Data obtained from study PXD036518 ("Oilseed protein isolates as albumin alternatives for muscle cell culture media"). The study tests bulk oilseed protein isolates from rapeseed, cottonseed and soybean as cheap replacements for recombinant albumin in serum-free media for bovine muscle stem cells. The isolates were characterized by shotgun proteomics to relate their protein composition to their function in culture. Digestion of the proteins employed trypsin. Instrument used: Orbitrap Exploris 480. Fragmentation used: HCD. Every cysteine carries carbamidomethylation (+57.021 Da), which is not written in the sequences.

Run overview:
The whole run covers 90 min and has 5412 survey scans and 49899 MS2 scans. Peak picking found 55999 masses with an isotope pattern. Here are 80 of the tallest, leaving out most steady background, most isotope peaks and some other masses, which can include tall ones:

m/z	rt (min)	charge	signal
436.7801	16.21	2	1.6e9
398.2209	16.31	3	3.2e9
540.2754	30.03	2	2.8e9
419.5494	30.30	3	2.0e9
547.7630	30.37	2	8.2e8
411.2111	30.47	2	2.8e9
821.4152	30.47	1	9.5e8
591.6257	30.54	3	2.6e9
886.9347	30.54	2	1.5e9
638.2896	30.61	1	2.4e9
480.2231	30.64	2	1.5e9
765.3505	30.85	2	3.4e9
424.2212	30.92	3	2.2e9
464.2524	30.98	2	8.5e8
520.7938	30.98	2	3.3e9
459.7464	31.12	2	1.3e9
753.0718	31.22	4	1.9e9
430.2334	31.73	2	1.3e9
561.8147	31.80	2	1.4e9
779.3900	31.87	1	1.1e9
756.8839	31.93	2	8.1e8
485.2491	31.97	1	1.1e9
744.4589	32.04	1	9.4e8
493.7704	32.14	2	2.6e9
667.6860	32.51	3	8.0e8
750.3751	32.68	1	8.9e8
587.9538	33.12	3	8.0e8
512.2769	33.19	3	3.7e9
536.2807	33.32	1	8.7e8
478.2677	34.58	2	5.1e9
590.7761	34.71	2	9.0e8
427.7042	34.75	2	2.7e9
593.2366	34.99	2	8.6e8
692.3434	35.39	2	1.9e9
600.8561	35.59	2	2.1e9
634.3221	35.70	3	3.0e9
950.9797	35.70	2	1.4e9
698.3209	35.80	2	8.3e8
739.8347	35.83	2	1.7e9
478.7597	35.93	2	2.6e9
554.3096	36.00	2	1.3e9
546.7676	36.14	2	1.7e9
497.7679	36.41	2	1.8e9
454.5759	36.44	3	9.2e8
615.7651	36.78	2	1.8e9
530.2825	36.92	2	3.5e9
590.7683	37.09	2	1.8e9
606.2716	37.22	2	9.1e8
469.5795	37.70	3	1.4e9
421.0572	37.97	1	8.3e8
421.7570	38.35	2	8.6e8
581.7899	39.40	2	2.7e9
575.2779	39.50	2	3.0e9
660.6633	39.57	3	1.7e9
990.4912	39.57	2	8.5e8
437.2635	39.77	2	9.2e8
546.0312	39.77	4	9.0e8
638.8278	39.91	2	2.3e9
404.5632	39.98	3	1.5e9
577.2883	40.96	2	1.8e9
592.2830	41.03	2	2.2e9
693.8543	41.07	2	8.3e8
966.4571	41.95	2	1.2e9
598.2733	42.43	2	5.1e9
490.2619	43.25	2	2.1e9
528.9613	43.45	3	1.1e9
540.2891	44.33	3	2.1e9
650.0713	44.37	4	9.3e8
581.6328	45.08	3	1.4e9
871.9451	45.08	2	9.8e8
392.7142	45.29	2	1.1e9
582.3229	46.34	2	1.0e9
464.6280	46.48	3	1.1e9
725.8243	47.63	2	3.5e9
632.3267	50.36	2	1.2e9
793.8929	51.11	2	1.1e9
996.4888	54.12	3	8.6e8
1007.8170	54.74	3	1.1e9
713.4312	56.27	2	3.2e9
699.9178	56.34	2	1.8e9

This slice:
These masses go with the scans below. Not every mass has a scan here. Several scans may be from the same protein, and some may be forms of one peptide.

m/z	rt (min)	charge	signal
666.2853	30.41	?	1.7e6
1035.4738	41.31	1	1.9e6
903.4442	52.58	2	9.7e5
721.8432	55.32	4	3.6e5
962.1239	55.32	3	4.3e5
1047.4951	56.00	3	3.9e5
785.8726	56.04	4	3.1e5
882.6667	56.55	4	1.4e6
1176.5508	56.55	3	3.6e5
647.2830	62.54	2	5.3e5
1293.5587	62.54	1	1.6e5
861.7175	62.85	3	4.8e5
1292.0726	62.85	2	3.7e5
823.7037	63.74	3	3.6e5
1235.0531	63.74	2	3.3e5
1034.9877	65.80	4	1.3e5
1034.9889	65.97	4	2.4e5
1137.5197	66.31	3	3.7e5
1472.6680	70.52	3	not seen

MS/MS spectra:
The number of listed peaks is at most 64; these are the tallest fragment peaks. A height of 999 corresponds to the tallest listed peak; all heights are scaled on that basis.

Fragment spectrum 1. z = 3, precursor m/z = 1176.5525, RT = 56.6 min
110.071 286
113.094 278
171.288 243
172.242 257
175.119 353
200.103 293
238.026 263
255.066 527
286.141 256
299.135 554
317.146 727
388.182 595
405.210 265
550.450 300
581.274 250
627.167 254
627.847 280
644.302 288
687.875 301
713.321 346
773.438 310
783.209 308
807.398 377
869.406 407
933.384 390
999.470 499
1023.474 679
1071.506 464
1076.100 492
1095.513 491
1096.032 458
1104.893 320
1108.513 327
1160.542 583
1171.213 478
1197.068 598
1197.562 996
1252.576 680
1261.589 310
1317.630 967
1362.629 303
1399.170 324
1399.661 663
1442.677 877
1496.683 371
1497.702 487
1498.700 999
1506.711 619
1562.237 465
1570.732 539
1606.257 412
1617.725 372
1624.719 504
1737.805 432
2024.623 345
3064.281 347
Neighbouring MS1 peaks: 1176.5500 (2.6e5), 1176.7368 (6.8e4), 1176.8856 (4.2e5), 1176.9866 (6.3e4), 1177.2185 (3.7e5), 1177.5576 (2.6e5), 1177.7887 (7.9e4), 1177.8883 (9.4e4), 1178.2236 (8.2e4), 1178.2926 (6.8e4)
Top hit: STQAQQSYLQGFSHNILETSFHSEFEEINR (confidence 90%)
From: Beta-conglycinin beta subunit 2 (CG-4, F7J077)
Interpreted peaks:
110.071 imm(H)
175.119 y1
200.103 int QA
299.135 b3-18
317.146 b3
388.182 b4
405.210 int YLQ
644.302 b6
713.321 b7-18
807.398 y6
869.406 y14^2+
1023.474 y8
1160.542 y9
1197.068 y20^2+
1197.562 y20^2+ M+1
1252.576 y21-17^2+
1317.630 y22^2+
1399.170 y23^2+
1399.661 y23^2+ M+1
1442.677 y24^2+
1497.702 y25-18^2+
1506.711 y25^2+
1562.237 y26-17^2+
1570.732 y26^2+
1606.257 y27^2+
1624.719 y13
1737.805 y14

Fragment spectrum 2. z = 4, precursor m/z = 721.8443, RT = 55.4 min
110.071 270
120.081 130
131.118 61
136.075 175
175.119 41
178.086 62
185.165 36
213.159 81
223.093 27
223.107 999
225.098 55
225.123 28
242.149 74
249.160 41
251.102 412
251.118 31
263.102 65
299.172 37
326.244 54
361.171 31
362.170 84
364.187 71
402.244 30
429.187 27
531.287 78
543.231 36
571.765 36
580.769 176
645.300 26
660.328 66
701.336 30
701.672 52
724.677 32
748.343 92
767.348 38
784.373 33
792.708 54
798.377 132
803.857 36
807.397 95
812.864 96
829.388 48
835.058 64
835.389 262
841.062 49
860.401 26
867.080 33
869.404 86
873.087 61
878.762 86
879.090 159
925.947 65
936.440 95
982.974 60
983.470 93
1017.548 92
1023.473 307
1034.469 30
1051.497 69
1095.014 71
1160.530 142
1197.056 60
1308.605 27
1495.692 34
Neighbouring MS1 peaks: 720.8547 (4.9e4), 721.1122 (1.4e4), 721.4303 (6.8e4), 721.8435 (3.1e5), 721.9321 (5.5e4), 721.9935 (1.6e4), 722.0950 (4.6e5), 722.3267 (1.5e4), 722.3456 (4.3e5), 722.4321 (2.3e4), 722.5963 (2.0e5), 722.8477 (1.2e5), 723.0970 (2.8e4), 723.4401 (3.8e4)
Relative to scan 1, this peptide measures about 643.29 Da lighter. Recurring here: scan 1's y1, y6, y8, y9, y14^2+ and y20^2+.
Top hit: SYLQGFSHNILETSFHSEFEEINR (confidence 99%)
From: Beta-conglycinin beta subunit 2 (CG-4, F7J077)
Interpreted peaks:
110.071 imm(H)
120.081 imm(F)
136.075 imm(Y)
175.119 y1
223.107 a2
225.098 int SH
242.149 int LQ
251.102 b2
299.172 int LQG
364.187 b3
402.244 y3
429.187 int GFSH
531.287 y4
571.765 y9-18^2+
580.769 y9^2+
645.300 y10-18^2+
660.328 y5
701.336 y17^3+
701.672 y17^3+ M+1
748.343 y12^2+
798.377 y20^3+
803.857 y13-18^2+
807.397 y6
812.864 y13^2+
841.062 y21^3+
860.401 y14-18^2+
869.404 y14^2+
878.762 y22^3+
879.090 y22^3+ M+1
925.947 y15^2+
936.440 y7
982.974 y16^2+
983.470 y16^2+ M+1
1023.473 y8
1034.469 b9
1051.497 y17^2+
1095.014 y18^2+
1160.530 y9
1197.056 y20^2+
1495.692 y12

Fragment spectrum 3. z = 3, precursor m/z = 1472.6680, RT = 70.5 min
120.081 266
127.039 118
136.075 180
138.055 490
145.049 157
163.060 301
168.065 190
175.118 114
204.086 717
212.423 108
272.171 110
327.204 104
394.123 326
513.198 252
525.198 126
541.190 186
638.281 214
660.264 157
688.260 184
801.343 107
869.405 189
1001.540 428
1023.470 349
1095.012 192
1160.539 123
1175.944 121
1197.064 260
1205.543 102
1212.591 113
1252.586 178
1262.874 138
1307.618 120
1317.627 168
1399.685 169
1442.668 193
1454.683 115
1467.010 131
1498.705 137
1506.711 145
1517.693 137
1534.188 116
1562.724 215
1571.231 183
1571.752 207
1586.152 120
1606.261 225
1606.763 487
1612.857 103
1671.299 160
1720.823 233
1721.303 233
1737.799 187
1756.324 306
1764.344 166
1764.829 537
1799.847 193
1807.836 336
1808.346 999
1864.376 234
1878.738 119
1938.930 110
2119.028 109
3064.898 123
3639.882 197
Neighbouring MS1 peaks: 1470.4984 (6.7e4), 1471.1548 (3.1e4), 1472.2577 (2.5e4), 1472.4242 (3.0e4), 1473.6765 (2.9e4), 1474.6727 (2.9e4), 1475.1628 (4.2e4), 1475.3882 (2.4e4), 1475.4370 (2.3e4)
Against scan 1, this peptide measures about 888.35 Da heavier. Recurring here: scan 1's y8, y9, y14, y14^2+, y20^2+, y22^2+, y24^2+ and y25^2+.
Top hit: YDDFFLSSTQAQ(deam)QSYLQGFSHNILETSFHSEFEEINR (confidence 70%) / YDDFFLSSTQAQQSYLQGFSHNILETSFHSEFEEINR picked at isotope +1 (confidence 15%) / YDDFFLSSTQAQQ(deam)SYLQGFSHNILETSFHSEFEEINR (confidence 10%) / YDDFFLSSTQ(deam)AQQSYLQGFSHNILETSFHSEFEEINR (confidence 5%)
From: Beta-conglycinin beta subunit 2 (CG-4, F7J077)
Interpreted peaks for the leading candidate:
120.081 imm(F)
136.075 imm(Y)
175.118 y1
394.123 b3
513.198 a4
525.198 int DDFF
541.190 b4
660.264 a5
688.260 b5
801.343 b6
869.405 y14^2+
1023.470 y8
1095.012 y18^2+
1160.539 y9
1197.064 y20^2+
1252.586 y21-17^2+
1307.618 y10
1317.627 y22^2+
1442.668 y24^2+
1467.010 p-17^3+
1506.711 y25^2+
1562.724 y26-17^2+
1571.231 y26^2+
1606.763 y27^2+
1721.303 y29^2+
1737.799 y14
1756.324 y30-17^2+
1764.829 y30^2+
1799.847 y31-17^2+
1808.346 y31^2+

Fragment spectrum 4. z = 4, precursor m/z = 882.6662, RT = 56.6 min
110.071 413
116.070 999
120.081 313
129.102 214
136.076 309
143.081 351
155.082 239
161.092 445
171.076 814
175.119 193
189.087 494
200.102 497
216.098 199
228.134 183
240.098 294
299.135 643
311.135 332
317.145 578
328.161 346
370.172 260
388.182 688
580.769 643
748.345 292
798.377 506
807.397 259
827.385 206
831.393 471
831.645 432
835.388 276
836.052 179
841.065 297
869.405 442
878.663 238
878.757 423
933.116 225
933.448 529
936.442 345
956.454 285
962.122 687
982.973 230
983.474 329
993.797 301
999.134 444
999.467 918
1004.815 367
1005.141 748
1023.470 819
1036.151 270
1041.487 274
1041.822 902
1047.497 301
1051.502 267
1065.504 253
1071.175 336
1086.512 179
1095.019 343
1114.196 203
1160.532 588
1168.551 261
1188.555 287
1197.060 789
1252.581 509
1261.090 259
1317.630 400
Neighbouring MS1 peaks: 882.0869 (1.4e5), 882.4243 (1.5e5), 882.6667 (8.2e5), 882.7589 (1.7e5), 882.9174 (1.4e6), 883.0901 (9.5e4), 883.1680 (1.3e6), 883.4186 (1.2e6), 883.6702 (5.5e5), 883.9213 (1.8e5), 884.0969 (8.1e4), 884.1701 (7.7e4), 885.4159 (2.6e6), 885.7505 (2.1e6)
The same neutral mass as scan 1, at another charge and at about the same time. The peaks in common include scan 1's b4, y1, y6, y8, y9, y14^2+, y20^2+ and y22^2+.
Top hit: STQAQQSYLQGFSHNILETSFHSEFEEINR (confidence 99%)
From: Beta-conglycinin beta subunit 2 (CG-4, F7J077)
Interpreted peaks:
110.071 imm(H)
120.081 imm(F)
136.076 imm(Y)
161.092 a2
171.076 b2-18
175.119 y1
189.087 b2
200.102 int QA
216.098 int QS
228.134 int NI
299.135 b3-18
317.145 b3
328.161 int QAQ
370.172 b4-18
388.182 b4
580.769 y9^2+
748.345 y12^2+
798.377 y20^3+
807.397 y6
841.065 y21^3+
869.405 y14^2+
878.757 y22^3+
933.116 y23^3+
933.448 y23^3+ M+1
936.442 y7
962.122 y24^3+
982.973 y16^2+
983.474 y16^2+ M+1
1004.815 y25^3+
1005.141 y25^3+ M+1
1023.470 y8
1047.497 y26^3+
1051.502 y17^2+
1071.175 y27^3+
1086.512 y18-17^2+
1095.019 y18^2+
1160.532 y9
1168.551 y19^2+
1188.555 y20-17^2+
1197.060 y20^2+
1252.581 y21-17^2+
1261.090 y21^2+
1317.630 y22^2+

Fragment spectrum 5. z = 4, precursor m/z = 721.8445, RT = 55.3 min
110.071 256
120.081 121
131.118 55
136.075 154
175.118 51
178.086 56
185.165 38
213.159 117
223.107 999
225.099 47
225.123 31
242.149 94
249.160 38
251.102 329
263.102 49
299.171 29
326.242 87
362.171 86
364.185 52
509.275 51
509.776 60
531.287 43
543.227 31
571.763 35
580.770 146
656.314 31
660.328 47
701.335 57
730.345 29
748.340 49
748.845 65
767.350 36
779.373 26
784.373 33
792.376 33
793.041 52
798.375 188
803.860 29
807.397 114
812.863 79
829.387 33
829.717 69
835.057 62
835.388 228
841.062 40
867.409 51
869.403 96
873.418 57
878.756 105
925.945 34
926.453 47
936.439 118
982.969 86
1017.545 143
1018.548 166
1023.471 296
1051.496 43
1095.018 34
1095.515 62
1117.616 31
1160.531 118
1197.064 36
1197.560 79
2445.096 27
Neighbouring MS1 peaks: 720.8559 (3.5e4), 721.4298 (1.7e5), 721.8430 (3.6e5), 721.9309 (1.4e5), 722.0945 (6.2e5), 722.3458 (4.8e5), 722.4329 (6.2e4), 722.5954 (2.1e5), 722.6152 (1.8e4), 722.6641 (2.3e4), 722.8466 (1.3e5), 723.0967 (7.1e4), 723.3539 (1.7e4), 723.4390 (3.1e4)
The same precursor as scan 2 and at about the same time. Shared peaks include scan 2's y16^2+, y17^2+, y17^3+, y18^2+, y20^2+, y20^3+, y21^3+ and y22^3+.
Top hit: SYLQGFSHNILETSFHSEFEEINR (confidence 99%)
From: Beta-conglycinin beta subunit 2 (CG-4, F7J077)
Interpreted peaks:
110.071 imm(H)
120.081 imm(F)
136.075 imm(Y)
175.118 y1
223.107 a2
225.099 int SH
242.149 int LQ
251.102 b2
299.171 int LQG
364.185 b3
531.287 y4
571.763 y9-18^2+
580.770 y9^2+
660.328 y5
701.335 y17^3+
730.345 y18^3+
748.340 y12^2+
748.845 y12^2+ M+1
779.373 y19^3+
798.375 y20^3+
803.860 y13-18^2+
807.397 y6
812.863 y13^2+
841.062 y21^3+
869.403 y14^2+
878.756 y22^3+
925.945 y15^2+
926.453 y15^2+ M+1
936.439 y7
982.969 y16^2+
1023.471 y8
1051.496 y17^2+
1095.018 y18^2+
1095.515 y18^2+ M+1
1160.531 y9
1197.064 y20^2+
1197.560 y20^2+ M+1

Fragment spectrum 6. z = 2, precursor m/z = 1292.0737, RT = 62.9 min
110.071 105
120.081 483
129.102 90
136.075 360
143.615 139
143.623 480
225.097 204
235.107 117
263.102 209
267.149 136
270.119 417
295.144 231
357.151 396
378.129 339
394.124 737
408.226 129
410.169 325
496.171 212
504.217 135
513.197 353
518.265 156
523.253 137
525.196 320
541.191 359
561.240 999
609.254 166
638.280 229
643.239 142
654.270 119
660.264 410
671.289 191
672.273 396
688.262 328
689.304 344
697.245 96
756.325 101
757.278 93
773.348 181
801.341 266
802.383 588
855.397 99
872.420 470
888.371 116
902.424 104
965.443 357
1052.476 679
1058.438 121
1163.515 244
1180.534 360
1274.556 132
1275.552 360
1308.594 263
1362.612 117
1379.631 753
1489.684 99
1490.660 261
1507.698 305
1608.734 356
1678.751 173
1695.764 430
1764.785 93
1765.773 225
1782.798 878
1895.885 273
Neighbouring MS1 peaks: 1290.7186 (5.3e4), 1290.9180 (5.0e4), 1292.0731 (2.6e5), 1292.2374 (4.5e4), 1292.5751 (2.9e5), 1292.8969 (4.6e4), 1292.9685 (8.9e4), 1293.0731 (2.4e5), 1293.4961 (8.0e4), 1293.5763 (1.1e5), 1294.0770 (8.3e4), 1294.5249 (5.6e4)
Top hit: YDDFFLSSTQAQQSYLQGFSHN (confidence 99%)
From: Beta-conglycinin beta subunit 2 (CG-4, F7J077)
Interpreted peaks:
110.071 imm(H)
120.081 imm(F)
136.075 imm(Y)
225.097 int SH
235.107 int FS
263.102 int DF
267.149 int FF-28
270.119 y2
295.144 int FF
357.151 y3
378.129 int DDF
394.124 b3
408.226 int FFL
410.169 int DFF
504.217 y4
513.197 a4
523.253 int DFFL
525.196 int DDFF
541.191 b4
561.240 y5
660.264 a5
671.289 y6-18
672.273 y6-17
688.262 b5
689.304 y6
773.348 a6
801.341 b6
802.383 y7
888.371 b7
965.443 y8
1052.476 y9
1058.438 b9-18
1163.515 y10-17
1180.534 y10
1275.552 b11
1308.594 y11
1362.612 y12-17
1379.631 y12
1489.684 y13-18
1490.660 y13-17
1507.698 y13
1608.734 y14
1678.751 y15-17
1695.764 y15
1764.785 y16-18
1765.773 y16-17
1782.798 y16
1895.885 y17

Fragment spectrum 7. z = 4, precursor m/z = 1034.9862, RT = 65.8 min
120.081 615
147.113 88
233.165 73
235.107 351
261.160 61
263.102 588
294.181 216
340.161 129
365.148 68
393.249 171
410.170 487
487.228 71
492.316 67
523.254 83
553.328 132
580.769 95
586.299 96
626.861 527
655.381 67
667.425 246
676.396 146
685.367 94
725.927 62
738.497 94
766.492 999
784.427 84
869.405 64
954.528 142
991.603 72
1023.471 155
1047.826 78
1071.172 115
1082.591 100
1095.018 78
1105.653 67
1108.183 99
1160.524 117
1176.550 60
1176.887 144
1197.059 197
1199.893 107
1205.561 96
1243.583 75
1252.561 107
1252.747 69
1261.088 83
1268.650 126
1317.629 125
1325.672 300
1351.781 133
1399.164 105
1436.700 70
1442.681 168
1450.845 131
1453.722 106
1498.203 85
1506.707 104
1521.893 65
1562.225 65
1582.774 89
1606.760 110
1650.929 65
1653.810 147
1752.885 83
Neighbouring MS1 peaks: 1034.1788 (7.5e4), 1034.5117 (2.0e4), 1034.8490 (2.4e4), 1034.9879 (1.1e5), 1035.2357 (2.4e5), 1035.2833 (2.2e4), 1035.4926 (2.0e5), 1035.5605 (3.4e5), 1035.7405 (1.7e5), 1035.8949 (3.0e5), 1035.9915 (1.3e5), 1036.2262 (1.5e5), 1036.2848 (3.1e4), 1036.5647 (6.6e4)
Relative to scan 4, the neutral mass is about 609.28 Da heavier. Shared peaks include scan 4's y9, y9^2+, y14^2+, y18^2+, y20^2+, y21^2+, y22^2+ and y27^3+.
Top hit: DFFLSSTQAQQSYLQGFSHNILETSFHSEFEEINR (confidence 90%)
From: Beta-conglycinin beta subunit 2 (CG-4, F7J077)
Interpreted peaks:
120.081 imm(F)
233.165 int FL-28
235.107 a2
261.160 int FL
263.102 b2
410.170 b3
523.254 b4
580.769 y9^2+
869.405 y14^2+
1023.471 y8
1071.172 y27^3+
1095.018 y18^2+
1160.524 y9
1176.550 y30^3+
1176.887 y30^3+ M+1
1197.059 y20^2+
1205.561 y31^3+
1261.088 y21^2+
1317.629 y22^2+
1399.164 y23^2+
1442.681 y24^2+
1498.203 y25-17^2+
1506.707 y25^2+
1562.225 y26-17^2+

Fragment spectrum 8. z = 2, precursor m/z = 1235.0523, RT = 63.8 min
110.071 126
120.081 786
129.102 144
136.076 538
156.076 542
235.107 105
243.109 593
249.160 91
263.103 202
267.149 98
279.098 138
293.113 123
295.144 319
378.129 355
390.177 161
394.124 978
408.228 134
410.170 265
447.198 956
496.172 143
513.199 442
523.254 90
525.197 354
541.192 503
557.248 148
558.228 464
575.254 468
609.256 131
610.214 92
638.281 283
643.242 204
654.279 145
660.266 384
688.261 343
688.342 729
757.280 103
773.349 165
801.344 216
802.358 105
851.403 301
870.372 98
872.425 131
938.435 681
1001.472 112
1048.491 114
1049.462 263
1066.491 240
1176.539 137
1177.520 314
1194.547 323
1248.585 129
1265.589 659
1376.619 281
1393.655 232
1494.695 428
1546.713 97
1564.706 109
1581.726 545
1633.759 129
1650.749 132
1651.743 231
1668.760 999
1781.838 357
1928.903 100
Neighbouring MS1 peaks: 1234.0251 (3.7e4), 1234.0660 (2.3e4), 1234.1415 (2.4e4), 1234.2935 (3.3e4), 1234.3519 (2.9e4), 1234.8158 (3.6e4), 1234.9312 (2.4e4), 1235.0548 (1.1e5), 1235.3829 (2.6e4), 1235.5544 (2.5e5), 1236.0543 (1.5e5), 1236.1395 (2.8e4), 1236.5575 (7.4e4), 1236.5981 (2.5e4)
Compared with scan 6, the neutral mass is about 114.04 Da lighter. The peaks in common include that scan's b3, b4, b5 and b6. Shifted by that mass: scan 6's y2 to 156.076 (y1 here), y3 to 243.109 (y2 here), y4 to 390.177 (y3 here), y5 to 447.198 (y4 here), y6 to 575.254 (y5 here).
Top hit: YDDFFLSSTQAQQSYLQGFSH (confidence 99%)
From: Beta-conglycinin beta subunit 2 (CG-4, F7J077)
Interpreted peaks:
110.071 imm(H)
120.081 imm(F)
136.076 imm(Y)
156.076 y1
235.107 int FS
243.109 y2
263.103 int DF
267.149 int FF-28
279.098 b2
295.144 int FF
378.129 int DDF
390.177 y3
394.124 b3
408.228 int FFL
410.170 int DFF
447.198 y4
513.199 a4
523.254 int DFFL
525.197 int DDFF
541.192 b4
557.248 y5-18
558.228 y5-17
575.254 y5
660.266 a5
688.261 b5
688.342 y6
773.349 a6
801.344 b6
851.403 y7
870.372 b7-18
938.435 y8
1048.491 y9-18
1049.462 y9-17
1066.491 y9
1176.539 y10-18
1177.520 y10-17
1194.547 y10
1265.589 y11
1376.619 y12-17
1393.655 y12
1494.695 y13
1564.706 y14-17
1581.726 y14
1650.749 y15-18
1651.743 y15-17
1668.760 y15
1781.838 y16
1928.903 y17

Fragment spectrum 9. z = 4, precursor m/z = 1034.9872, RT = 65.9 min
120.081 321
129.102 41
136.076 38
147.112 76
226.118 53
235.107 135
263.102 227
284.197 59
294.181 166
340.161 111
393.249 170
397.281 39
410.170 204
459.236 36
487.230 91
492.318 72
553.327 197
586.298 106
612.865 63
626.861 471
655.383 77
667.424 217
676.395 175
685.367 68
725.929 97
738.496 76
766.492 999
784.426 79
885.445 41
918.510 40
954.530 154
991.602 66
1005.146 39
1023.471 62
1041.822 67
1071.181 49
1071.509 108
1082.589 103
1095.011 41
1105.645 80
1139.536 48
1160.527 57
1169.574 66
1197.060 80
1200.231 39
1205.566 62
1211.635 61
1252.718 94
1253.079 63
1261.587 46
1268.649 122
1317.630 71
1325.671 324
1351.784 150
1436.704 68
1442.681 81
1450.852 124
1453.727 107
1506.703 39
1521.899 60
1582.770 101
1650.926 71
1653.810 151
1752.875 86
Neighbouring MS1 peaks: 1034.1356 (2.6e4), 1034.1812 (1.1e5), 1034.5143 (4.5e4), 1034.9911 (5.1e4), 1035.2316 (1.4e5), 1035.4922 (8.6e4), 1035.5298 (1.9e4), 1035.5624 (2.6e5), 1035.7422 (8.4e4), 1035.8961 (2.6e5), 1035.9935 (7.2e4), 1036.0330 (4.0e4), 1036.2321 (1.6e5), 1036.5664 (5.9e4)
Same precursor as scan 7 and at about the same time. Recurring here: scan 7's y9, y18^2+, y20^2+, y22^2+, y24^2+, y25^2+, y27^3+ and y31^3+.
Top hit: DFFLSSTQAQQSYLQGFSHNILETSFHSEFEEINR (confidence 90%)
From: Beta-conglycinin beta subunit 2 (CG-4, F7J077)
Interpreted peaks:
120.081 imm(F)
136.076 imm(Y)
235.107 a2
263.102 b2
410.170 b3
1023.471 y8
1071.181 y27^3+
1071.509 y27^3+ M+1
1095.011 y18^2+
1160.527 y9
1197.060 y20^2+
1205.566 y31^3+
1317.630 y22^2+
1442.681 y24^2+
1506.703 y25^2+

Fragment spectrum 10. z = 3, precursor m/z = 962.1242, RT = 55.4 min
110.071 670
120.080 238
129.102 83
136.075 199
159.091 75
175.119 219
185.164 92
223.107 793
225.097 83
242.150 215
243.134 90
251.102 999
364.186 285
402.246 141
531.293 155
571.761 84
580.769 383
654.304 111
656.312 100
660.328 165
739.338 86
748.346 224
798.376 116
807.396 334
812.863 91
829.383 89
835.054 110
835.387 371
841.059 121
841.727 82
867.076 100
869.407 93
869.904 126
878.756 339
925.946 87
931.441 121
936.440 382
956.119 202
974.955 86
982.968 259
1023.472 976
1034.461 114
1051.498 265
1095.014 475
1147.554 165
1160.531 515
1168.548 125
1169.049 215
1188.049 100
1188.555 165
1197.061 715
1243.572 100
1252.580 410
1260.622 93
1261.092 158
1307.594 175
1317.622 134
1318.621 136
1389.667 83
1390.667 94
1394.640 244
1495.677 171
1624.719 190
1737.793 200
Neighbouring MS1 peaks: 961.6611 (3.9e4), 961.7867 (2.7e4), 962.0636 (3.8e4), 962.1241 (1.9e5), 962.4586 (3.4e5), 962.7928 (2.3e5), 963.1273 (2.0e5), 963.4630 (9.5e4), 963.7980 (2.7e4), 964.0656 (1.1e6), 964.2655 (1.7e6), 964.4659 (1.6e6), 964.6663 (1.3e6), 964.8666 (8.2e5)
The same neutral mass as scan 5, at another charge and at about the same time. The peaks in common include scan 5's y14^2+, y15^2+, y16^2+, y17^2+, y18^2+, y20^2+, y21^3+ and y22^3+.
Top hit: SYLQGFSHNILETSFHSEFEEINR (confidence 99%)
From: Beta-conglycinin beta subunit 2 (CG-4, F7J077)
Interpreted peaks:
110.071 imm(H)
120.080 imm(F)
136.075 imm(Y)
175.119 y1
223.107 a2
225.097 int SH
242.150 int LQ
243.134 int LE
251.102 b2
364.186 b3
402.246 y3
531.293 y4
571.761 y9-18^2+
580.769 y9^2+
654.304 y10^2+
660.328 y5
739.338 y12-18^2+
748.346 y12^2+
807.396 y6
812.863 y13^2+
841.059 y21^3+
869.407 y14^2+
869.904 y14^2+ M+1
878.756 y22^3+
925.946 y15^2+
931.441 b16^2+
936.440 y7
956.119 p-18^3+
974.955 b17^2+
982.968 y16^2+
1023.472 y8
1034.461 b9
1051.498 y17^2+
1095.014 y18^2+
1147.554 b10
1160.531 y9
1168.548 y19^2+
1169.049 y19^2+ M+1
1188.049 y20-18^2+
1188.555 y20-17^2+
1197.061 y20^2+
1252.580 y21-17^2+
1260.622 b11
1261.092 y21^2+
1307.594 y10
1317.622 y22^2+
1389.667 b12
1390.667 b12 M+1
1394.640 y11
1495.677 y12
1624.719 y13
1737.793 y14

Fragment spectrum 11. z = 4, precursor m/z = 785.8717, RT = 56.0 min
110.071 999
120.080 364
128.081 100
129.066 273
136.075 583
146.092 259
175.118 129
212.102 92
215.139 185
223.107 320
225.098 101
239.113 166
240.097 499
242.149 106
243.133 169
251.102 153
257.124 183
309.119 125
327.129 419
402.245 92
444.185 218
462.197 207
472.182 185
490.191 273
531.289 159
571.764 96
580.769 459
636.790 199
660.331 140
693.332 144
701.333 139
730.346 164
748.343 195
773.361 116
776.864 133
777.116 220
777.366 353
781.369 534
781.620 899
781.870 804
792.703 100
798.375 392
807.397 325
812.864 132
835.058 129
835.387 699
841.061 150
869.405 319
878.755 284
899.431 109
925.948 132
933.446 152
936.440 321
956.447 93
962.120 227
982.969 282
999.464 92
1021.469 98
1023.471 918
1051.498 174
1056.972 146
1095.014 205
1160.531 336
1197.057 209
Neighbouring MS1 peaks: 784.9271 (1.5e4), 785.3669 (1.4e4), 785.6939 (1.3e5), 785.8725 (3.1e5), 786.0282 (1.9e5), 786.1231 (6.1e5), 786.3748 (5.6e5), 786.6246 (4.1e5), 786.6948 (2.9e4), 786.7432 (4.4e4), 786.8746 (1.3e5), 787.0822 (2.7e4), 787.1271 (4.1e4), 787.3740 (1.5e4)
Relative to scan 10, the neutral mass is about 256.11 Da heavier. Shared peaks include that scan's y14^2+, y15^2+, y16^2+, y17^2+, y18^2+, y20^2+, y21^3+ and y22^3+.
Top hit: QQSYLQGFSHNILETSFHSEFEEINR (confidence 99%)
From: Beta-conglycinin beta subunit 2 (CG-4, F7J077)
Interpreted peaks:
110.071 imm(H)
120.080 imm(F)
136.075 imm(Y)
175.118 y1
215.139 int LE-28
223.107 int SY-28
225.098 int SH
239.113 b2-18
240.097 b2-17
242.149 int LQ
243.133 int LE
251.102 int SY
257.124 b2
327.129 b3-17
402.245 y3
490.191 b4-17
531.289 y4
571.764 y9-18^2+
580.769 y9^2+
636.790 b11-18^2+
660.331 y5
693.332 b12-18^2+
701.333 y17^3+
730.346 y18^3+
748.343 y12^2+
781.369 p-18^4+
781.620 p-17^4+
781.870 p-17^4+ M+1
798.375 y20^3+
807.397 y6
812.864 y13^2+
841.061 y21^3+
869.405 y14^2+
878.755 y22^3+
925.948 y15^2+
936.440 y7
962.120 y24^3+
982.969 y16^2+
1021.469 b9-18
1023.471 y8
1051.498 y17^2+
1095.014 y18^2+
1160.531 y9
1197.057 y20^2+

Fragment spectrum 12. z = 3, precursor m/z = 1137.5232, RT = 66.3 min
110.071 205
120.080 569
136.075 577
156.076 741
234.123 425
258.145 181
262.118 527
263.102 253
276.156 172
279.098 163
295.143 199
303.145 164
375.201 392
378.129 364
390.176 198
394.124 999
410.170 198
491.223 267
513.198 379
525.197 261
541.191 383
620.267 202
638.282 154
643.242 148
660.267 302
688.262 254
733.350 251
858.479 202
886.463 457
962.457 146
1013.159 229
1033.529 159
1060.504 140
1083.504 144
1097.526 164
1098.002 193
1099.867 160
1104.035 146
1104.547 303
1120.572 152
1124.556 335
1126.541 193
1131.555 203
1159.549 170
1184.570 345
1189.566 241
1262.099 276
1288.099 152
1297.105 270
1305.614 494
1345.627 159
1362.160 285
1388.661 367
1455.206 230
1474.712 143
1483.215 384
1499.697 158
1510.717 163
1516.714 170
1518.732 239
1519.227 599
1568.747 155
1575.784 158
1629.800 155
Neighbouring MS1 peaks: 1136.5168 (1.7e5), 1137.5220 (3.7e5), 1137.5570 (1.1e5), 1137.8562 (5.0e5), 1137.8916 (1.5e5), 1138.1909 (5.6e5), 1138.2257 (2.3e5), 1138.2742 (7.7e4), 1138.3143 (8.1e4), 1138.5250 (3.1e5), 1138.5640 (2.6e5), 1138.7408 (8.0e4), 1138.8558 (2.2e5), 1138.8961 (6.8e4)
Compared with scan 6, the neutral mass is about 827.41 Da heavier. Recurring here: scan 6's b3, b4 and b5. Shifted by that mass: that scan's y2 to 1097.526 (y9 here), y3 to 1184.570 (y10 here), y5 to 1388.661 (y12 here), y6 to 1516.714 (y13 here), y7 to 1629.800 (y14 here).
Top hit: YDDFFLSSTQAQQSYLQGFSHNILETSFH (confidence 99%)
From: Beta-conglycinin beta subunit 2 (CG-4, F7J077)
Interpreted peaks:
110.071 imm(H)
120.080 imm(F)
136.075 imm(Y)
156.076 y1
263.102 int DF
279.098 b2
295.143 int FF
303.145 y2
378.129 int DDF
390.176 y3
394.124 b3
410.170 int DFF
491.223 y4
513.198 a4
525.197 int DDFF
541.191 b4
620.267 y5
660.267 a5
688.262 b5
733.350 y6
1097.526 y9
1104.035 y19^2+
1159.549 y20-17^2+
1184.570 y10
1262.099 y22^2+
1297.105 y23-17^2+
1305.614 y23^2+
1362.160 y24^2+
1388.661 y12
1499.697 y13-17
1516.714 y13
1629.800 y14

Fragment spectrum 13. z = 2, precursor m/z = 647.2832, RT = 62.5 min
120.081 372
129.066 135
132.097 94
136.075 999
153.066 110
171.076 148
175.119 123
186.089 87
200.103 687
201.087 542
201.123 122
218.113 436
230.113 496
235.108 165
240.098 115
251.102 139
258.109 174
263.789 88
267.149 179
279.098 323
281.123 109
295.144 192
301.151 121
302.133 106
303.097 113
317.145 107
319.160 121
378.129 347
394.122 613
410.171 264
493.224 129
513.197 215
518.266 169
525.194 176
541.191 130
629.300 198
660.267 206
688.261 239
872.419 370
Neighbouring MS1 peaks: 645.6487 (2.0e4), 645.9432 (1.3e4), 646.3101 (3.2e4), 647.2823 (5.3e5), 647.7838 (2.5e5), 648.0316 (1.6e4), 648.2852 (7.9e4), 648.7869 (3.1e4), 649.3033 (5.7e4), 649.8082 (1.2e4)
Compared with scan 8, this peptide measures about 1175.54 Da lighter. Recurring here: scan 8's b2, b3, b4 and b5. Shifted by that mass: scan 8's y12 to 218.113 (y2 here), y13 to 319.160 (y3 here), y15 to 493.224 (y5 here).
Top hit: YDDFFLSSTQA (confidence 99%)
From: Beta-conglycinin beta subunit 2 (CG-4, F7J077)
Interpreted peaks:
120.081 imm(F)
136.075 imm(Y)
200.103 y2-18
201.087 y2-17
201.123 int LS
218.113 y2
230.113 int TQ
251.102 a2
267.149 int FF-28
279.098 b2
295.144 int FF
301.151 y3-18
302.133 y3-17
317.145 int STQ
319.160 y3
378.129 int DDF
394.122 b3
410.171 int DFF
493.224 y5
513.197 a4
525.194 int DDFF
541.191 b4
660.267 a5
688.261 b5

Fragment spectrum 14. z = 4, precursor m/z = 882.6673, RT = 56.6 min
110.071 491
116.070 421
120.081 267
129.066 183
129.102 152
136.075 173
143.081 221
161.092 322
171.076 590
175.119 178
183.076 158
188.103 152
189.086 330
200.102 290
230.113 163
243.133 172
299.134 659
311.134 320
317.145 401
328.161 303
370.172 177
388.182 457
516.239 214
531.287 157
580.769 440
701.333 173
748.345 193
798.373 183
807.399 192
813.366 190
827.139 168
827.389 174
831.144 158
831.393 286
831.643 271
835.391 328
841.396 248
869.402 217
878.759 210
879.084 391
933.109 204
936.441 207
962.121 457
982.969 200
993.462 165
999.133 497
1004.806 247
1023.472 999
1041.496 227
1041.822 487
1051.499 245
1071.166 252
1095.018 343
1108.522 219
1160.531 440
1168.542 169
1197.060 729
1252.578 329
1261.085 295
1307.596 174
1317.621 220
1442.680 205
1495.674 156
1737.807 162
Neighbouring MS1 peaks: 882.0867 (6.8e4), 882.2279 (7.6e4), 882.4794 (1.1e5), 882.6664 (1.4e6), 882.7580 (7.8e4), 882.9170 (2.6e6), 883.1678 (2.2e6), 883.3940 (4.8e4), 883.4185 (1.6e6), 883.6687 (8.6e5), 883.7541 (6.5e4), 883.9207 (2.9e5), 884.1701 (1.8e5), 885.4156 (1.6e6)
The same precursor as scan 4 and at about the same time. Shared peaks include scan 4's y20^3+, y21^2+, y22^2+, y22^3+, y23^3+, y24^3+, y25^3+ and y27^3+.
Top hit: STQAQQSYLQGFSHNILETSFHSEFEEINR (confidence 99%)
From: Beta-conglycinin beta subunit 2 (CG-4, F7J077)
Interpreted peaks:
110.071 imm(H)
120.081 imm(F)
136.075 imm(Y)
161.092 a2
171.076 b2-18
175.119 y1
189.086 b2
200.102 int QA
230.113 int TQ
243.133 int LE
299.134 b3-18
317.145 b3
328.161 int QAQ
370.172 b4-18
388.182 b4
516.239 b5
531.287 y4
580.769 y9^2+
701.333 y17^3+
748.345 y12^2+
798.373 y20^3+
807.399 y6
869.402 y14^2+
878.759 y22^3+
933.109 y23^3+
936.441 y7
962.121 y24^3+
982.969 y16^2+
1004.806 y25^3+
1023.472 y8
1051.499 y17^2+
1071.166 y27^3+
1095.018 y18^2+
1160.531 y9
1168.542 y19^2+
1197.060 y20^2+
1252.578 y21-17^2+
1261.085 y21^2+
1307.596 y10
1317.621 y22^2+
1442.680 y24^2+
1495.674 y12
1737.807 y14

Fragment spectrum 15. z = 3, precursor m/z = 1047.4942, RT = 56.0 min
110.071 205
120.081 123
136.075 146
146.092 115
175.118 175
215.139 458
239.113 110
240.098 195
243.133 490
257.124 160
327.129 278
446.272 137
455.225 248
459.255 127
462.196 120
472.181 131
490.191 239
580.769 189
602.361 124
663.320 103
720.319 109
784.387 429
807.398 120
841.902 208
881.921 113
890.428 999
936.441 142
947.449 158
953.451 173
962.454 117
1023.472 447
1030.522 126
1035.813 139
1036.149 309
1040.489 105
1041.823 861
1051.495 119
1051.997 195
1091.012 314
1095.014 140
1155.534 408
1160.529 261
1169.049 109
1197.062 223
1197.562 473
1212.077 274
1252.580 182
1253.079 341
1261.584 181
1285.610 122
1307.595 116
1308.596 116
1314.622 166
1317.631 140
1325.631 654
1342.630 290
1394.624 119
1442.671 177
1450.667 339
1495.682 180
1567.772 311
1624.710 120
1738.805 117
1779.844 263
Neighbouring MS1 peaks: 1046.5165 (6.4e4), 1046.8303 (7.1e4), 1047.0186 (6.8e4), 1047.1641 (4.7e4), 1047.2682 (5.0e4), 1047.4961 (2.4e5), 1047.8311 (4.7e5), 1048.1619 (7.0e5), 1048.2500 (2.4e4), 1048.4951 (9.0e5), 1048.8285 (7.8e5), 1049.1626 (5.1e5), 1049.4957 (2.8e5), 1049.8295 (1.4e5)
The same neutral mass as scan 11, at another charge and at about the same time. Recurring here: scan 11's y6, y7, y8, y9, y9^2+, y17^2+, y18^2+ and y20^2+.
Top hit: QQSYLQGFSHNILETSFHSEFEEINR (confidence 99%)
From: Beta-conglycinin beta subunit 2 (CG-4, F7J077)
Interpreted peaks:
110.071 imm(H)
120.081 imm(F)
136.075 imm(Y)
175.118 y1
239.113 b2-18
240.098 b2-17
257.124 b2
327.129 b3-17
490.191 b4-17
580.769 y9^2+
807.398 y6
936.441 y7
1023.472 y8
1041.823 p-17^3+
1051.495 y17^2+
1051.997 y17^2+ M+1
1095.014 y18^2+
1160.529 y9
1197.062 y20^2+
1197.562 y20^2+ M+1
1252.580 y21-17^2+
1253.079 y21-17^2+ M+1
1307.595 y10
1308.596 y10 M+1
1317.631 y22^2+
1394.624 y11
1442.671 y24^2+
1495.682 y12
1624.710 y13

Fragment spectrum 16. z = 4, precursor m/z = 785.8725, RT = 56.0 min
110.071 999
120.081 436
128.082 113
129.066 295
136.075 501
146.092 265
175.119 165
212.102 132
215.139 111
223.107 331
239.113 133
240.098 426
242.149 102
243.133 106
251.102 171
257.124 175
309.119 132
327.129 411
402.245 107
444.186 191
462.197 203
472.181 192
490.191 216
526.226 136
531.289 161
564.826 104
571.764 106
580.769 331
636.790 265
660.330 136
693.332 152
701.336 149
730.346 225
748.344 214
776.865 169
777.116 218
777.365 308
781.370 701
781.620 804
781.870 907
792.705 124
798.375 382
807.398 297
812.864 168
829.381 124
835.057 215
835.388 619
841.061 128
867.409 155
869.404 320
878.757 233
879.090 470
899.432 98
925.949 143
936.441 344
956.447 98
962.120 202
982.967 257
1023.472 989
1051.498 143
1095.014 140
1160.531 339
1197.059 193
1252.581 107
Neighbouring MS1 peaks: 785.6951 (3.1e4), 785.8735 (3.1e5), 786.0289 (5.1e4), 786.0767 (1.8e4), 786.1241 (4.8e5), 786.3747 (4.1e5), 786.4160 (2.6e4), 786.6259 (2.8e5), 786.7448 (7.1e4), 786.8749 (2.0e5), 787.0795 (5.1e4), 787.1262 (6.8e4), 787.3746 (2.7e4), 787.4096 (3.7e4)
The same neutral mass as scan 15, at another charge and at about the same time. Shared peaks include scan 15's y6, y7, y8, y9, y9^2+, y17^2+, y18^2+ and y20^2+.
Top hit: QQSYLQGFSHNILETSFHSEFEEINR (confidence 99%)
From: Beta-conglycinin beta subunit 2 (CG-4, F7J077)
Interpreted peaks:
110.071 imm(H)
120.081 imm(F)
136.075 imm(Y)
175.119 y1
215.139 int LE-28
223.107 int SY-28
239.113 b2-18
240.098 b2-17
242.149 int LQ
243.133 int LE
251.102 int SY
257.124 b2
327.129 b3-17
402.245 y3
490.191 b4-17
531.289 y4
571.764 y9-18^2+
580.769 y9^2+
636.790 b11-18^2+
660.330 y5
693.332 b12-18^2+
701.336 y17^3+
730.346 y18^3+
748.344 y12^2+
781.370 p-18^4+
781.620 p-17^4+
781.870 p-17^4+ M+1
798.375 y20^3+
807.398 y6
812.864 y13^2+
841.061 y21^3+
869.404 y14^2+
878.757 y22^3+
879.090 y22^3+ M+1
925.949 y15^2+
936.441 y7
962.120 y24^3+
982.967 y16^2+
1023.472 y8
1051.498 y17^2+
1095.014 y18^2+
1160.531 y9
1197.059 y20^2+
1252.581 y21-17^2+

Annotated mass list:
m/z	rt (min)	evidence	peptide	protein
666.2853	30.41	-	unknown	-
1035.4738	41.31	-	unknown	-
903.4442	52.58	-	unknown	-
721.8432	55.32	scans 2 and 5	SYLQGFSHNILETSFHSEFEEINR	CG-4
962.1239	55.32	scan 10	SYLQGFSHNILETSFHSEFEEINR	CG-4
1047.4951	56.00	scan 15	QQSYLQGFSHNILETSFHSEFEEINR	CG-4
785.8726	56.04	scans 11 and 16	QQSYLQGFSHNILETSFHSEFEEINR	CG-4
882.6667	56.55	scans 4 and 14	STQAQQSYLQGFSHNILETSFHSEFEEINR	CG-4
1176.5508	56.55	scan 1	STQAQQSYLQGFSHNILETSFHSEFEEINR	CG-4
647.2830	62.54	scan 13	YDDFFLSSTQA	CG-4
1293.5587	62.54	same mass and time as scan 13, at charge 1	YDDFFLSSTQA	CG-4
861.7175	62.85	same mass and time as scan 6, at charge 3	YDDFFLSSTQAQQSYLQGFSHN	CG-4
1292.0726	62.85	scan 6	YDDFFLSSTQAQQSYLQGFSHN	CG-4
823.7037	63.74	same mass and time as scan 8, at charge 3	YDDFFLSSTQAQQSYLQGFSH	CG-4
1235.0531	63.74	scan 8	YDDFFLSSTQAQQSYLQGFSH	CG-4
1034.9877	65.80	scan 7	DFFLSSTQAQQSYLQGFSHNILETSFHSEFEEINR	CG-4
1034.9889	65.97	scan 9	DFFLSSTQAQQSYLQGFSHNILETSFHSEFEEINR	CG-4
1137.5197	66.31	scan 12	YDDFFLSSTQAQQSYLQGFSHNILETSFH	CG-4
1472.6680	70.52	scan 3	YDDFFLSSTQAQ(deam)QSYLQGFSHNILETSFHSEFEEINR (modification uncertain)	CG-4

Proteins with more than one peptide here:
- Scans 1, 2, 3, 4, 5, 6, 7, 8, 9, 10, 11, 12, 13, 14, 15 and 16: 9 peptides of Beta-conglycinin beta subunit 2 (CG-4, F7J077). These scans cover residues 158-194 of its 439 residues.